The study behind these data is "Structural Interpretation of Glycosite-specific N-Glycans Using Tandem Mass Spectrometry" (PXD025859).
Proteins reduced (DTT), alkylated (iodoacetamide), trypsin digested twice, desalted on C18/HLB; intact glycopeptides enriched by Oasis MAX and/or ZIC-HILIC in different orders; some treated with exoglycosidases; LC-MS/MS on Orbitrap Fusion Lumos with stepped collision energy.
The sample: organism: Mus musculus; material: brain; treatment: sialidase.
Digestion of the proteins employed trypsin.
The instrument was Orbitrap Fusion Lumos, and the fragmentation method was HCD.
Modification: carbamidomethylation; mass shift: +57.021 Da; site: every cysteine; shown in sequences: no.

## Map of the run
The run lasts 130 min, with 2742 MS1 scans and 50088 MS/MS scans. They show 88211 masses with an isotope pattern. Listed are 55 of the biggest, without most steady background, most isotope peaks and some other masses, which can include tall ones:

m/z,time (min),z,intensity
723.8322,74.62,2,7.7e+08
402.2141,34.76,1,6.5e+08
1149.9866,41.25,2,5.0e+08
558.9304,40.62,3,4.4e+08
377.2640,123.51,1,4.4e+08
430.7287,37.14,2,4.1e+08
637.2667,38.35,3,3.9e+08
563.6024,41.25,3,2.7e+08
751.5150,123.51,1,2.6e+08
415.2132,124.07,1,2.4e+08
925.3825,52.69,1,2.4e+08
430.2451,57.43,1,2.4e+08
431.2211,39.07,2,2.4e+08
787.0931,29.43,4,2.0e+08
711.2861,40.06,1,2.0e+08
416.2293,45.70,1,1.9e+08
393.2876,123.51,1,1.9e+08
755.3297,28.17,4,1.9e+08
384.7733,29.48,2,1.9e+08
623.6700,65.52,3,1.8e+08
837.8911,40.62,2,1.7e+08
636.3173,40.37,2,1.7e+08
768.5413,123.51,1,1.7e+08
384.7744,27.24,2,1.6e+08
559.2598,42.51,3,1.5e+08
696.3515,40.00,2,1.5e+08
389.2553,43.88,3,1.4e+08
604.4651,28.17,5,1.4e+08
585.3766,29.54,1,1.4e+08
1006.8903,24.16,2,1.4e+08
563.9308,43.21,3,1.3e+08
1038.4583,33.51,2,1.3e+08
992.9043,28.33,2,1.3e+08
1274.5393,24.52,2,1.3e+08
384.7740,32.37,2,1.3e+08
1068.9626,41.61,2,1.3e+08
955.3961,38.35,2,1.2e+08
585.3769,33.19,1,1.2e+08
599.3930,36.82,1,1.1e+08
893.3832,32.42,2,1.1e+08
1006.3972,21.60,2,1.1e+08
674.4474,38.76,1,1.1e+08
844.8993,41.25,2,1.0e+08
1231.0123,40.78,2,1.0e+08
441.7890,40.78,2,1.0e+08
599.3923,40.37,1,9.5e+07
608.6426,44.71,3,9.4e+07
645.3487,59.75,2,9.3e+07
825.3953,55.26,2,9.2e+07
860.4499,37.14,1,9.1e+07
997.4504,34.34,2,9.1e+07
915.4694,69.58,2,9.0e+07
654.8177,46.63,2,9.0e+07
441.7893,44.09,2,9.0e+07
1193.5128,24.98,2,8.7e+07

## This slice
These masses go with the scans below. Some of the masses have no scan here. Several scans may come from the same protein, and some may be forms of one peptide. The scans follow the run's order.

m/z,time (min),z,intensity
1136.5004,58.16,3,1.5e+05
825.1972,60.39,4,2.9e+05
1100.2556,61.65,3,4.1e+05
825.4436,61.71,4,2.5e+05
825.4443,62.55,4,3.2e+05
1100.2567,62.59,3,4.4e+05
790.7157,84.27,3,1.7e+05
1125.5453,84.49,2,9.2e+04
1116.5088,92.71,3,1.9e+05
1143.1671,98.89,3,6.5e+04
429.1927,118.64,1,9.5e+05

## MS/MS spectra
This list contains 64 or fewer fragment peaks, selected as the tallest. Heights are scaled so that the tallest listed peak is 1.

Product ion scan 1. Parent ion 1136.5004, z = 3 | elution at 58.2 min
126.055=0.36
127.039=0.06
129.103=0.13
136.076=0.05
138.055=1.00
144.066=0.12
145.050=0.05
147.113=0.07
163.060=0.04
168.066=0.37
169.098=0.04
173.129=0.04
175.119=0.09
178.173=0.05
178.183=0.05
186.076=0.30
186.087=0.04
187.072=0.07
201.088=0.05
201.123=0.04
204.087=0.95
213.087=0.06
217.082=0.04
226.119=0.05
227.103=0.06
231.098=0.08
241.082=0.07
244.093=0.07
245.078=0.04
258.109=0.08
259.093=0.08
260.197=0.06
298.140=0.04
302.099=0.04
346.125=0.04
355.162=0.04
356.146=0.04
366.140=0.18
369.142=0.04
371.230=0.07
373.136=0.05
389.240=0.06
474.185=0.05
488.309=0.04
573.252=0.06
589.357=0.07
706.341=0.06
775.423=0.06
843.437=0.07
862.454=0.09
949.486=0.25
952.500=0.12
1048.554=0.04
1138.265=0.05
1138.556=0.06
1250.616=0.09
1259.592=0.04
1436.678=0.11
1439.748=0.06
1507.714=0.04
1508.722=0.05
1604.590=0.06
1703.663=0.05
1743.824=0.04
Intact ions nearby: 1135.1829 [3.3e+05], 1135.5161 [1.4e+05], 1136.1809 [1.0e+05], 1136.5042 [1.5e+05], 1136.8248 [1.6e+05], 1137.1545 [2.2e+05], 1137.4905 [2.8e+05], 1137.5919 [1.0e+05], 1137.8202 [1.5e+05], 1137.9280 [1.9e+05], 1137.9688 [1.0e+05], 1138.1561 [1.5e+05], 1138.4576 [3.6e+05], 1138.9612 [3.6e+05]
Peak annotations: y1 at 147.113 | y2 at 260.197 | y3 at 389.240 | y4 at 488.309 | y5 at 589.357 | y7 at 775.423 | y8 at 862.454 | y9 at 949.486 | y10 at 1048.554 | y12 at 1250.616 | y14 at 1436.678 | y15 at 1507.714 | b2 at 187.072 | b3 at 302.099 | y1-H2O at 129.103 | y3-H2O at 371.230 | y15 isotope at 1508.722
Match: GQ(deam)DNQDSSHQESSLQQEAGEDSVSSGETVELK selected as M+1
Probability: 0.85
Alternative assignments: none close
From: Oxidation resistance protein 1 (Oxr1, Q4KMM3)

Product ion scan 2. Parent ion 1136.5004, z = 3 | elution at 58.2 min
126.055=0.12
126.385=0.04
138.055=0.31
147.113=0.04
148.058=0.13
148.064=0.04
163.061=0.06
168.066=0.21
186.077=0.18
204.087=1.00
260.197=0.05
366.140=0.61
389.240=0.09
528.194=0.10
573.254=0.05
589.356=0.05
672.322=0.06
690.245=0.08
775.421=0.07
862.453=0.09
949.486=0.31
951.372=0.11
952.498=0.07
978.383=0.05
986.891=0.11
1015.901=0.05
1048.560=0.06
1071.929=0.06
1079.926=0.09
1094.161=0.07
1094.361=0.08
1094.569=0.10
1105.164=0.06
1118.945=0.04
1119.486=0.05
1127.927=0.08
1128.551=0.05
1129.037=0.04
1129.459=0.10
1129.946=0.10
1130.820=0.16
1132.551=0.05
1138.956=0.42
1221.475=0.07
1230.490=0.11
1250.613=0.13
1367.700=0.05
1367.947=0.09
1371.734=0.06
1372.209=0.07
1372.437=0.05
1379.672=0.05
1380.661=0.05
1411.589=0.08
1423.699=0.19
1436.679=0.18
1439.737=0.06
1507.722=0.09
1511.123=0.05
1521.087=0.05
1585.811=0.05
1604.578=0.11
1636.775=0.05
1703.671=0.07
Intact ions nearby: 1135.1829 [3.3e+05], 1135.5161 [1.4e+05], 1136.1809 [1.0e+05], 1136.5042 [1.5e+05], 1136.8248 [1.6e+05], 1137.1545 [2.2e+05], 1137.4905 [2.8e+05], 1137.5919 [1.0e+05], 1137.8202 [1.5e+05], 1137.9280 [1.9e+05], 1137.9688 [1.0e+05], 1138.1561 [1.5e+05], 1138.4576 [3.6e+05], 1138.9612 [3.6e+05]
Peak annotations: y1 at 147.113 | y2 at 260.197 | y3 at 389.240 | y5 at 589.356 | y7 at 775.421 | y8 at 862.453 | y9 at 949.486 | y10 at 1048.560 | y12 at 1250.613 | y14 at 1436.679 | y15 at 1507.722 | b21-NH3²⁺ at 1127.927
Match: GQDNQDSSHQ(deam)ESSLQQEAGEDSVSSGETVELK selected as M+1
Probability: 0.45
Alternative assignments: GQDNQDSSHQESSLQ(deam)QEAGEDSVSSGETVELK selected as M+1 - 0.40
From: Oxidation resistance protein 1 (Oxr1, Q4KMM3)

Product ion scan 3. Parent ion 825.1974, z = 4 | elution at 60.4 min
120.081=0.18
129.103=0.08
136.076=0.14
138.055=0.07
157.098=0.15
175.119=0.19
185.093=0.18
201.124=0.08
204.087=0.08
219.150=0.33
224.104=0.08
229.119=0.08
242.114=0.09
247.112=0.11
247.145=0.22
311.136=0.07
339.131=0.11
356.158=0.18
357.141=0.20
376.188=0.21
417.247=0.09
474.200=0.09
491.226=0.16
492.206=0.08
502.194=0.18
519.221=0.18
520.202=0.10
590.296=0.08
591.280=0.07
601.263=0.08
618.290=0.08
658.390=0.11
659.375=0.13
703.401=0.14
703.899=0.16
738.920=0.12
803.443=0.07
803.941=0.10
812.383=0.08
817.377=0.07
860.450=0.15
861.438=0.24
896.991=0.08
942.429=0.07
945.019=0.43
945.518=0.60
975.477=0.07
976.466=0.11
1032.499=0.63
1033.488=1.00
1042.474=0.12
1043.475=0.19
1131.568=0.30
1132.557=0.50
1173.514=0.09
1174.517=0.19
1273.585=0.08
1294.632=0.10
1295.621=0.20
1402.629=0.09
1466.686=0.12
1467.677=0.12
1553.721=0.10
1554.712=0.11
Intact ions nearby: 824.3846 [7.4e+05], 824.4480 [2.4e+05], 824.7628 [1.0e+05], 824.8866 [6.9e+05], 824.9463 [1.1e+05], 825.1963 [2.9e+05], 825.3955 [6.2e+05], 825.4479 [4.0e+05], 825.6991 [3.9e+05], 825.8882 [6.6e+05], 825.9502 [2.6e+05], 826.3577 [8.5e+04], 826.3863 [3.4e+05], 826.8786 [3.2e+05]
Peak annotations: y1 at 175.119 | y13²⁺ at 703.899 | y15²⁺ at 803.941 | y17²⁺ at 896.991 | y18²⁺ at 945.518
Match: ILAAQAQLSAQGGAQPSVEAPAPPRPTATQ(deam)LTR
Probability: 0.25
Alternative assignments: none close
From: Mitochondrial glutamate carrier 1 (Slc25a22, Q9D6M3), if the peptide is right

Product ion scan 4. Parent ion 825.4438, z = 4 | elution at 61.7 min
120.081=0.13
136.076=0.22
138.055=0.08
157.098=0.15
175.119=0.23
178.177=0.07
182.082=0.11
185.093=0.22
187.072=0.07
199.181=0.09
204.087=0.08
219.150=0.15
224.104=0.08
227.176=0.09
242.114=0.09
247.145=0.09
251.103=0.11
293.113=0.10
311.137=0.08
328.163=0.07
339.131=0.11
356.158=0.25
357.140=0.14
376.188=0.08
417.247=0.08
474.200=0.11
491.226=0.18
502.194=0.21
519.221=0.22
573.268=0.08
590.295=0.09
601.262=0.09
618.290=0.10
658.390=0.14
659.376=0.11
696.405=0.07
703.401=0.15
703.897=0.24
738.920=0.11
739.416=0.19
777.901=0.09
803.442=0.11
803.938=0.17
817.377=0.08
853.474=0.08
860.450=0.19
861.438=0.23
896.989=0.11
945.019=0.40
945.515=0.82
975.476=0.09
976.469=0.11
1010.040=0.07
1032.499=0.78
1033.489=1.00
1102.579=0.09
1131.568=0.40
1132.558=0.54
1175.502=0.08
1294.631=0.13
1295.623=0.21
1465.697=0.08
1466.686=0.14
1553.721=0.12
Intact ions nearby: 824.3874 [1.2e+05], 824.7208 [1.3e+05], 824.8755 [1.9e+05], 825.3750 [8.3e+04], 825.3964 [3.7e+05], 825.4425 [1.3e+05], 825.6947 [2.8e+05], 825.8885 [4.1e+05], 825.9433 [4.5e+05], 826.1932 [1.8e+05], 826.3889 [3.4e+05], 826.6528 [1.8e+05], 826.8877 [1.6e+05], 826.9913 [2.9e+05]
Peak annotations: y1 at 175.119 | y13²⁺ at 703.897 | y14²⁺ at 739.416 | y15²⁺ at 803.938 | y16²⁺ at 853.474 | y17²⁺ at 896.989 | y18²⁺ at 945.515 | y19²⁺ at 1010.040 | y22²⁺ at 1102.579 | b2 at 227.176 | b7 at 696.405 | a2 at 199.181 | QAQ internal at 328.163
Match: ILAAQAQLSAQGGAQ(deam)PSVEAPAPPRPTATQ(deam)LTR
Probability: 0.85
Alternative assignments: none close
From: Mitochondrial glutamate carrier 1 (Slc25a22, Q9D6M3)

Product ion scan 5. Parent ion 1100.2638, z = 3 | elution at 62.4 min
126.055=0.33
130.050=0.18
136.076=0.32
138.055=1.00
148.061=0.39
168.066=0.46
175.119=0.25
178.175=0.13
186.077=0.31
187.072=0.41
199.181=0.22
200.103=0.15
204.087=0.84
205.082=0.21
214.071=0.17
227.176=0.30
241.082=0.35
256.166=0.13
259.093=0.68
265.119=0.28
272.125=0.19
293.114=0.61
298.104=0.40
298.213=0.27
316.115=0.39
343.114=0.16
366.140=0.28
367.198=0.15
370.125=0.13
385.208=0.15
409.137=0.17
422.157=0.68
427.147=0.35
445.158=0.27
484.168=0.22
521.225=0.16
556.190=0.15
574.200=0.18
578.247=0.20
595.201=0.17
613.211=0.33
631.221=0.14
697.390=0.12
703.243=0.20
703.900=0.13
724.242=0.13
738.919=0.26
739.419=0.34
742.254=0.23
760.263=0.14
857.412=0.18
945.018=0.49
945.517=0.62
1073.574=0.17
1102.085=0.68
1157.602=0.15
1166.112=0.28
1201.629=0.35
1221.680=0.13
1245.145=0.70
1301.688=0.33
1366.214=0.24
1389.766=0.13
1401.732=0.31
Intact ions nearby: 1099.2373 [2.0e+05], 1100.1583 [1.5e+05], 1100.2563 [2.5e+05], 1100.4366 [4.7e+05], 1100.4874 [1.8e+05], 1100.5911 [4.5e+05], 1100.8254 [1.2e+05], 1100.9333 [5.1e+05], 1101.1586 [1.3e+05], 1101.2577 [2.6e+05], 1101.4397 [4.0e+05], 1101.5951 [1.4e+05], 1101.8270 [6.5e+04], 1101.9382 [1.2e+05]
Peak annotations: y1 at 175.119 | y13²⁺ at 703.900 | y14²⁺ at 739.419 | y18²⁺ at 945.517 | y21²⁺ at 1073.574 | y22²⁺ at 1102.085 | y23²⁺ at 1166.112 | y24²⁺ at 1201.629 | y25²⁺ at 1245.145 | y26²⁺ at 1301.688 | y27²⁺ at 1366.214 | y28²⁺ at 1401.732 | b2 at 227.176 | b3 at 298.213 | b7 at 697.390 | y11-NH3 at 1221.680 | y13-NH3 at 1389.766 | y23-NH3²⁺ at 1157.602 | a2 at 199.181 | LAA internal at 256.166
Match: ILAAQAQ(deam)LSAQGGAQPSVEAPAPPRPTATQ(deam)LTR
Probability: 0.45
Alternative assignments: ILAAQAQ(deam)LSAQGGAQ(deam)PSVEAPAPPRPTATQLTR - 0.30; ILAAQAQLSAQGGAQ(deam)PSVEAPAPPRPTATQLTR selected as M+1 - 0.10
From: Mitochondrial glutamate carrier 1 (Slc25a22, Q9D6M3)

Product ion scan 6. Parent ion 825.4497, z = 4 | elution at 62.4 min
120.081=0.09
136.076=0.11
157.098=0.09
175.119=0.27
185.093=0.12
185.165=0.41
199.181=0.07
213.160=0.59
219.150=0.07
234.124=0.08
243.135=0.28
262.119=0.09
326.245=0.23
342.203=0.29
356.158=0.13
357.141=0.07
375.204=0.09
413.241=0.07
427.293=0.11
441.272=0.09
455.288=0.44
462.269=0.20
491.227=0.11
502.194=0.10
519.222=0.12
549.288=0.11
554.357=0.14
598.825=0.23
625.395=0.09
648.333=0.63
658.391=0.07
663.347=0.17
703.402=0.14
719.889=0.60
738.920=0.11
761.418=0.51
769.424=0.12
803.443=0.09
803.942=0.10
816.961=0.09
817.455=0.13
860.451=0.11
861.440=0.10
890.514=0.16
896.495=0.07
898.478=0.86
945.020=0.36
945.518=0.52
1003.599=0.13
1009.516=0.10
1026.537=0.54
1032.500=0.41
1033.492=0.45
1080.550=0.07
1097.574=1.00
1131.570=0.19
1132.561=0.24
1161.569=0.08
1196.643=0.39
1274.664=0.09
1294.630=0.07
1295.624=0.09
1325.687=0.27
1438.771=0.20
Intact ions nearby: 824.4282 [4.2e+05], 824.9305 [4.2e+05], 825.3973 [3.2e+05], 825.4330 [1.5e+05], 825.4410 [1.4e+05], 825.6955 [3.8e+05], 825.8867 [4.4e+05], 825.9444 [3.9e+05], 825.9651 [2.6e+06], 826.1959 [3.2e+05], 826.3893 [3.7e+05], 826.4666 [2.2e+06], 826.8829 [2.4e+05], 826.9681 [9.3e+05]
Peak annotations: y1 at 175.119 | y11³⁺ at 413.241 | y13²⁺ at 703.402 | y14²⁺ at 738.920 | y15²⁺ at 803.443 | y17²⁺ at 896.495 | y18²⁺ at 945.020 | a2 at 199.181 | y15²⁺ isotope at 803.942 | y18²⁺ isotope at 945.518
Match: ILAAQ(deam)AQLSAQGGAQPSVEAPAPPRPTATQLTR selected as M+1
Probability: 0.30
Alternative assignments: ILAAQAQ(deam)LSAQGGAQPSVEAPAPPRPTATQLTR selected as M+1 - 0.30
From: Mitochondrial glutamate carrier 1 (Slc25a22, Q9D6M3), if the peptide is right

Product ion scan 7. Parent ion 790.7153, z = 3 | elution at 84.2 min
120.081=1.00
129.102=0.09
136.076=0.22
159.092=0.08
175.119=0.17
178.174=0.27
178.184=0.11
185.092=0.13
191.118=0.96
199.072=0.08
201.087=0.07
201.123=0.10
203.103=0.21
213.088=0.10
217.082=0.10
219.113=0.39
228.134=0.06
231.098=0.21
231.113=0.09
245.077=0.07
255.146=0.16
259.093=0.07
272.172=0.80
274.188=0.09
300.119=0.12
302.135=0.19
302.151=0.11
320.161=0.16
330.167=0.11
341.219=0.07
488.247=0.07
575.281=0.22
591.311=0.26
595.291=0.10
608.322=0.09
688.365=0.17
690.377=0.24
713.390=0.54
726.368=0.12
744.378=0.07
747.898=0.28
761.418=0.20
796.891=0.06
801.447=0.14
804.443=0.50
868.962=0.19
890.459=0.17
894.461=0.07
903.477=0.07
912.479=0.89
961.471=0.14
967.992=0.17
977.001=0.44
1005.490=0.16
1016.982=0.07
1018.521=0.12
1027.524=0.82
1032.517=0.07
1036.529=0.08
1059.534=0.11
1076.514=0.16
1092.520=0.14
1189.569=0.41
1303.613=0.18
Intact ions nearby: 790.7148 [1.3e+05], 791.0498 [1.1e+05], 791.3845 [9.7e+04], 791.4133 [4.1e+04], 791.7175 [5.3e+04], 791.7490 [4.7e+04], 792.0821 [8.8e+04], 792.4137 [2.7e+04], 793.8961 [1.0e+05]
Peak annotations: y1 at 175.119 | y2 at 272.172 | y4 at 488.247 | y5 at 575.281 | y6 at 688.365 | y7 at 801.447 | y9 at 1059.534 | y10²⁺ at 608.322 | y12²⁺ at 713.390 | y13²⁺ at 796.891 | y16²⁺ at 961.471 | y18²⁺ at 1076.514 | b2 at 219.113 | b3 at 320.161 | y2-NH3 at 255.146 | y8-H2O at 912.479 | y13-H3PO4²⁺ at 747.898 | y14-H3PO4²⁺ at 804.443 | y15-H3PO4²⁺ at 868.962 | y17-H3PO4²⁺ at 977.001 | y17-H2O²⁺ at 1016.982 | y18-H3PO4²⁺ at 1027.524 | b3-H2O at 302.151 | a2 at 191.118 | ES-H2O internal at 199.072 | LS internal at 201.123 | TE-CO internal at 203.103 | TE-H2O internal at 213.088 | ES internal at 217.082 | TE internal at 231.098 | EE internal at 259.093 | SEL internal at 330.167 | F immonium at 120.081
Match: AFTESELS(ph)PIREELLSSEPR
Probability: 0.99
Alternative assignments: none close
From: Oxidation resistance protein 1 (Oxr1, Q4KMM3)

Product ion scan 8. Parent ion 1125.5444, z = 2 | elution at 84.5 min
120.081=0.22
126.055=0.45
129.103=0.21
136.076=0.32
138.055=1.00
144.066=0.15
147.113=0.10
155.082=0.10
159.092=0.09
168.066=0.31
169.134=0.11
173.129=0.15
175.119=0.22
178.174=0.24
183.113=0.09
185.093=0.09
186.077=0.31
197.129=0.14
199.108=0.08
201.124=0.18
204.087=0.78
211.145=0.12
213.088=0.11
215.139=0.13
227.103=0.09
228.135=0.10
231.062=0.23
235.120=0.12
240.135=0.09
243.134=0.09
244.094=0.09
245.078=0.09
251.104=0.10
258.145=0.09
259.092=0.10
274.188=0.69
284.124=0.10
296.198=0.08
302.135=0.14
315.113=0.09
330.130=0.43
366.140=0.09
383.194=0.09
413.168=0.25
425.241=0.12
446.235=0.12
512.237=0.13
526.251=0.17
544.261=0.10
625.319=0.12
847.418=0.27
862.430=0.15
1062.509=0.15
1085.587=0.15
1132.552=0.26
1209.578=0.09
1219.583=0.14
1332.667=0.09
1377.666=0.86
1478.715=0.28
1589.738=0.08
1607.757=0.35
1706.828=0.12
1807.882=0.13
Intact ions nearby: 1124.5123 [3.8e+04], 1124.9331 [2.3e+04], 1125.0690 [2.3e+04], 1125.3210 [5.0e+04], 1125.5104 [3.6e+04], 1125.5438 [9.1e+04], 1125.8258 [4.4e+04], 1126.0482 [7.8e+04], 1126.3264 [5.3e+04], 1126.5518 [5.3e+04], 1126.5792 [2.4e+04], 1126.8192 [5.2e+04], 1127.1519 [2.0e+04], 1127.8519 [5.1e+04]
Peak annotations: y1 at 175.119 | y2 at 274.188 | y4 at 446.235 | y8 at 862.430 | y10 at 1062.509 | y11 at 1209.578 | y13 at 1377.666 | y14 at 1478.715 | y15 at 1607.757 | y16 at 1706.828 | y17 at 1807.882 | b2 at 231.062 | b3 at 330.130 | b5 at 544.261 | y15-H2O at 1589.738 | b5-H2O at 526.251 | b6-H2O at 625.319 | a3 at 302.135 | F immonium at 120.081
Match: N(deam)DVITVQ(deam)TPAFAESVTEGDVR
Probability: 0.95
Alternative assignments: none close
From: Dihydrolipoyllysine-residue succinyltransferase component of 2-oxoglutarate dehydrogenase complex, mitochondrial (Dlst, Q9D2G2)

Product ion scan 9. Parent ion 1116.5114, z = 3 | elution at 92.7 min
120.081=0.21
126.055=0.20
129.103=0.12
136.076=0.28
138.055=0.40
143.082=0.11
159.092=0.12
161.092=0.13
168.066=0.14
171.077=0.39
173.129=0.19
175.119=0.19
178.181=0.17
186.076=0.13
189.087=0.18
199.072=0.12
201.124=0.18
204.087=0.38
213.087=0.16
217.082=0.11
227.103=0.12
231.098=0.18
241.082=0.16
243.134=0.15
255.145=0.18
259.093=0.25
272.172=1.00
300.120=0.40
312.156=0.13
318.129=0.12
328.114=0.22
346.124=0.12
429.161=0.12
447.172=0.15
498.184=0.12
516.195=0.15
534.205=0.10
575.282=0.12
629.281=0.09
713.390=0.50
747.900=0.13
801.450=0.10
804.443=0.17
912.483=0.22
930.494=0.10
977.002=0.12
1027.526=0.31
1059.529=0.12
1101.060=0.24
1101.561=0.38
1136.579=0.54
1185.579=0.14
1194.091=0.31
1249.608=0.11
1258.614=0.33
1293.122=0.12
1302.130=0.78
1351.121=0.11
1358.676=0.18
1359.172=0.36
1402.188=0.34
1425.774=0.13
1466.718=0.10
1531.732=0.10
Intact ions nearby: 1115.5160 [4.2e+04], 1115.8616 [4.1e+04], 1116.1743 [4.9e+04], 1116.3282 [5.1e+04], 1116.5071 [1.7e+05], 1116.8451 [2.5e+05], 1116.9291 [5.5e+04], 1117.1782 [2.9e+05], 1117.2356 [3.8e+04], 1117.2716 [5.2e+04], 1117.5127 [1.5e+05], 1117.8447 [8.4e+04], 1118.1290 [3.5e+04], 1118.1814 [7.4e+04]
Compared with scan 7, the neutral mass is about 977.39 Da heavier. Shared peaks include that scan's y1, y2, y5, y7, y9 and y12²⁺.
Peak annotations: y1 at 175.119 | y2 at 272.172 | y5 at 575.282 | y7 at 801.450 | y8 at 930.494 | y9 at 1059.529 | y12 at 1425.774 | y12²⁺ at 713.390 | y20²⁺ at 1185.579 | y23²⁺ at 1351.121 | b2 at 189.087 | b3 at 318.129 | b4 at 447.172 | b5 at 534.205 | y2-NH3 at 255.145 | y8-H2O at 912.483 | y13-H3PO4²⁺ at 747.900 | y14-H3PO4²⁺ at 804.443 | y17-H3PO4²⁺ at 977.002 | y18-H3PO4²⁺ at 1027.526 | y19-H3PO4²⁺ at 1101.060 | y20-H3PO4²⁺ at 1136.579 | y21-H3PO4²⁺ at 1194.091 | y22-H3PO4²⁺ at 1258.614 | y23-H3PO4²⁺ at 1302.130 | y24-H3PO4²⁺ at 1358.676 | y25-H3PO4²⁺ at 1402.188 | y26-H3PO4²⁺ at 1466.718 | b2-H2O at 171.077 | b3-H2O at 300.120 | b4-H2O at 429.161 | b5-H2O at 516.195 | b6-H2O at 629.281 | a2 at 161.092 | SL-CO internal at 173.129 | ES-H2O internal at 199.072 | SL internal at 201.124 | TE-H2O internal at 213.087 | ES internal at 217.082 | EP internal at 227.103 | TE internal at 231.098 | EE-H2O internal at 241.082 | EL internal at 243.134 | EE internal at 259.093 | EES-H2O internal at 328.114 | EES internal at 346.124 | F immonium at 120.081 | y19-H3PO4²⁺ isotope at 1101.561 | y24-H3PO4²⁺ isotope at 1359.172
Match: STEESLSEDAFTESELS(ph)PIREELLSSEPR
Probability: 0.99
Alternative assignments: none close
From: Oxidation resistance protein 1 (Oxr1, Q4KMM3)

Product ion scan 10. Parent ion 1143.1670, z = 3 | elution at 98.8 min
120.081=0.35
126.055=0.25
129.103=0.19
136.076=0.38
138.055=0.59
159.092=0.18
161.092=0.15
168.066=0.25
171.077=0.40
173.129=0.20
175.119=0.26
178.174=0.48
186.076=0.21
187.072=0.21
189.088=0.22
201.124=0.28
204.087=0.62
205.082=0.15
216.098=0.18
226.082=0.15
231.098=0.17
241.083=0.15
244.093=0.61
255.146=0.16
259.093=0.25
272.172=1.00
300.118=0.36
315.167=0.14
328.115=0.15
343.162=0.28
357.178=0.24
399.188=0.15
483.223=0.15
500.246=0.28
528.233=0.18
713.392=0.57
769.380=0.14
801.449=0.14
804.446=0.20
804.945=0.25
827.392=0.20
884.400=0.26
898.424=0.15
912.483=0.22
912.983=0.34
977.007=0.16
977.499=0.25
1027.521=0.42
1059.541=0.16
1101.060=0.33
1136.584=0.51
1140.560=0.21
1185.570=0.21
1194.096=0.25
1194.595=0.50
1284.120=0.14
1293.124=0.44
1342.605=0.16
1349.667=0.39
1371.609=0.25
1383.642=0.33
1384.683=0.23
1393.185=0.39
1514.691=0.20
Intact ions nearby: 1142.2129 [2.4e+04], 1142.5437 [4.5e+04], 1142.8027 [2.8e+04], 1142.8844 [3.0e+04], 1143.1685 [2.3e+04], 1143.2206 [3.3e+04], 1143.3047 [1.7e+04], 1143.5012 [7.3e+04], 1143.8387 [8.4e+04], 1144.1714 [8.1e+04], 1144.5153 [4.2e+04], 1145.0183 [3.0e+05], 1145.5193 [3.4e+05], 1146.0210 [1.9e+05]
Peak annotations: y1 at 175.119 | y2 at 272.172 | y7 at 801.449 | y9 at 1059.541 | y12²⁺ at 713.392 | y20²⁺ at 1185.570 | b2 at 189.088 | y2-NH3 at 255.146 | y8-H2O at 912.483 | y14-H3PO4²⁺ at 804.446 | y17-H3PO4²⁺ at 977.007 | y18-H3PO4²⁺ at 1027.521 | y19-H3PO4²⁺ at 1101.060 | y20-H3PO4²⁺ at 1136.584 | y21-H3PO4²⁺ at 1194.096 | y23-NH3²⁺ at 1342.605 | b2-H2O at 171.077 | b3-H2O at 300.118 | a2 at 161.092 | F immonium at 120.081 | y14-H3PO4²⁺ isotope at 804.945 | y21-H3PO4²⁺ isotope at 1194.595
Match: STEES(ph)LSEDAFTESELS(ph)PIREELLSSEPR
Probability: 0.50
Alternative assignments: STEESLS(ph)EDAFTESELS(ph)PIREELLSSEPR - 0.20; S(ph)TEESLSEDAFTESELS(ph)PIREELLSSEPR - 0.15
Positional isomers that this scan does not fully resolve.
From: Oxidation resistance protein 1 (Oxr1, Q4KMM3), if the peptide is right

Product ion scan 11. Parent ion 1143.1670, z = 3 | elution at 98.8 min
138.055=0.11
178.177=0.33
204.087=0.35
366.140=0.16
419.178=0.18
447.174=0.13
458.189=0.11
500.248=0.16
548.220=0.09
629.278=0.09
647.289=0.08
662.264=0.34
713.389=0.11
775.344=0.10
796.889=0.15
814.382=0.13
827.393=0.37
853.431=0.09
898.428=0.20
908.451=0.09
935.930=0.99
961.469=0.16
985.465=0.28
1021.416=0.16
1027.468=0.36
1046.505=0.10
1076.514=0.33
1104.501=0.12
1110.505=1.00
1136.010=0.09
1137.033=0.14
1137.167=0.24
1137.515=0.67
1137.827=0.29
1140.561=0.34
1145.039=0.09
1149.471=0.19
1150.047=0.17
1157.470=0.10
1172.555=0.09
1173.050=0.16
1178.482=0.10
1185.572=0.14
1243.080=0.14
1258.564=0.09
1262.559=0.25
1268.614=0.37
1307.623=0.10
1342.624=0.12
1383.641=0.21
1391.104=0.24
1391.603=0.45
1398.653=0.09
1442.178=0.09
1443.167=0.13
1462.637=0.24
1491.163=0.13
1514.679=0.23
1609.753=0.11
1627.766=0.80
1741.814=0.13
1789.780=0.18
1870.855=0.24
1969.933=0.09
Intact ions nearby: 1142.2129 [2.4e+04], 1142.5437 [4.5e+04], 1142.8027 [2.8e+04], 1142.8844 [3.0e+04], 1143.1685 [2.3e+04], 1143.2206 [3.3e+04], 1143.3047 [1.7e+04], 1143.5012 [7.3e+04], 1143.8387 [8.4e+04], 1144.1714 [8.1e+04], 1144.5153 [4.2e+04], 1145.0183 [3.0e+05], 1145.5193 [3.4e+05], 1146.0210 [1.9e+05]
Relative to scan 9, the neutral mass is about 79.97 Da heavier. Shared peaks include scan 9's b4, y12²⁺ and y20²⁺. Shifted by that mass, divided by the ion's charge: scan 9's y23²⁺ to 1391.104.
Peak annotations: y12²⁺ at 713.389 | y13²⁺ at 796.889 | y14²⁺ at 853.431 | y16²⁺ at 961.469 | y18²⁺ at 1076.514 | y19²⁺ at 1150.047 | y20²⁺ at 1185.572 | y21²⁺ at 1243.080 | y23²⁺ at 1391.104 | y25²⁺ at 1491.163 | b4 at 447.174 | b6 at 647.289 | y24-H3PO4²⁺ at 1398.653 | y25-H3PO4²⁺ at 1442.178 | b6-H2O at 629.278 | b11-H3PO4 at 1178.482 | a4 at 419.178 | precursor-H3PO4³⁺ at 1110.505 | precursor-H2O³⁺ at 1137.167 | y23²⁺ isotope at 1391.603
Match: STEESLS(ph)EDAFTESELS(ph)PIREELLSSEPR
Probability: 0.80
Alternative assignments: none close
From: Oxidation resistance protein 1 (Oxr1, Q4KMM3), if the peptide is right

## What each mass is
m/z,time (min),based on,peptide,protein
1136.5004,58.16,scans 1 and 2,GQ(deam)DNQDSSHQESSLQQEAGEDSVSSGETVELK selected as M+1,Oxr1
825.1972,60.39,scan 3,ILAAQAQLSAQGGAQPSVEAPAPPRPTATQ(deam)LTR (only a guess),"Slc25a22, if the peptide is right"
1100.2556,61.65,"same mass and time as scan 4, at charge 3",ILAAQAQLSAQGGAQ(deam)PSVEAPAPPRPTATQ(deam)LTR,Slc25a22
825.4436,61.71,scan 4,ILAAQAQLSAQGGAQ(deam)PSVEAPAPPRPTATQ(deam)LTR,Slc25a22
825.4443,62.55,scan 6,ILAAQ(deam)AQLSAQGGAQPSVEAPAPPRPTATQLTR selected as M+1 (only a guess),"Slc25a22, if the peptide is right"
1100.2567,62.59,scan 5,ILAAQAQ(deam)LSAQGGAQPSVEAPAPPRPTATQ(deam)LTR (modification uncertain),Slc25a22
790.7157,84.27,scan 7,AFTESELS(ph)PIREELLSSEPR,Oxr1
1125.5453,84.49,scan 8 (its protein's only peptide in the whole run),N(deam)DVITVQ(deam)TPAFAESVTEGDVR,Dlst (rests on one peptide)
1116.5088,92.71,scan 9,STEESLSEDAFTESELS(ph)PIREELLSSEPR,Oxr1
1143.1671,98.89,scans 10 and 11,STEESLS(ph)EDAFTESELS(ph)PIREELLSSEPR (uncertain),"Oxr1, if the peptide is right"
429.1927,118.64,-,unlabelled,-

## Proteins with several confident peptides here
- Scans 1, 2, 7 and 9: 3 peptides of Oxidation resistance protein 1 (Oxr1, Q4KMM3). These scans cover residues 330-358 and 439-470 of its 866 residues. Scans 10 and 11 may belong here too.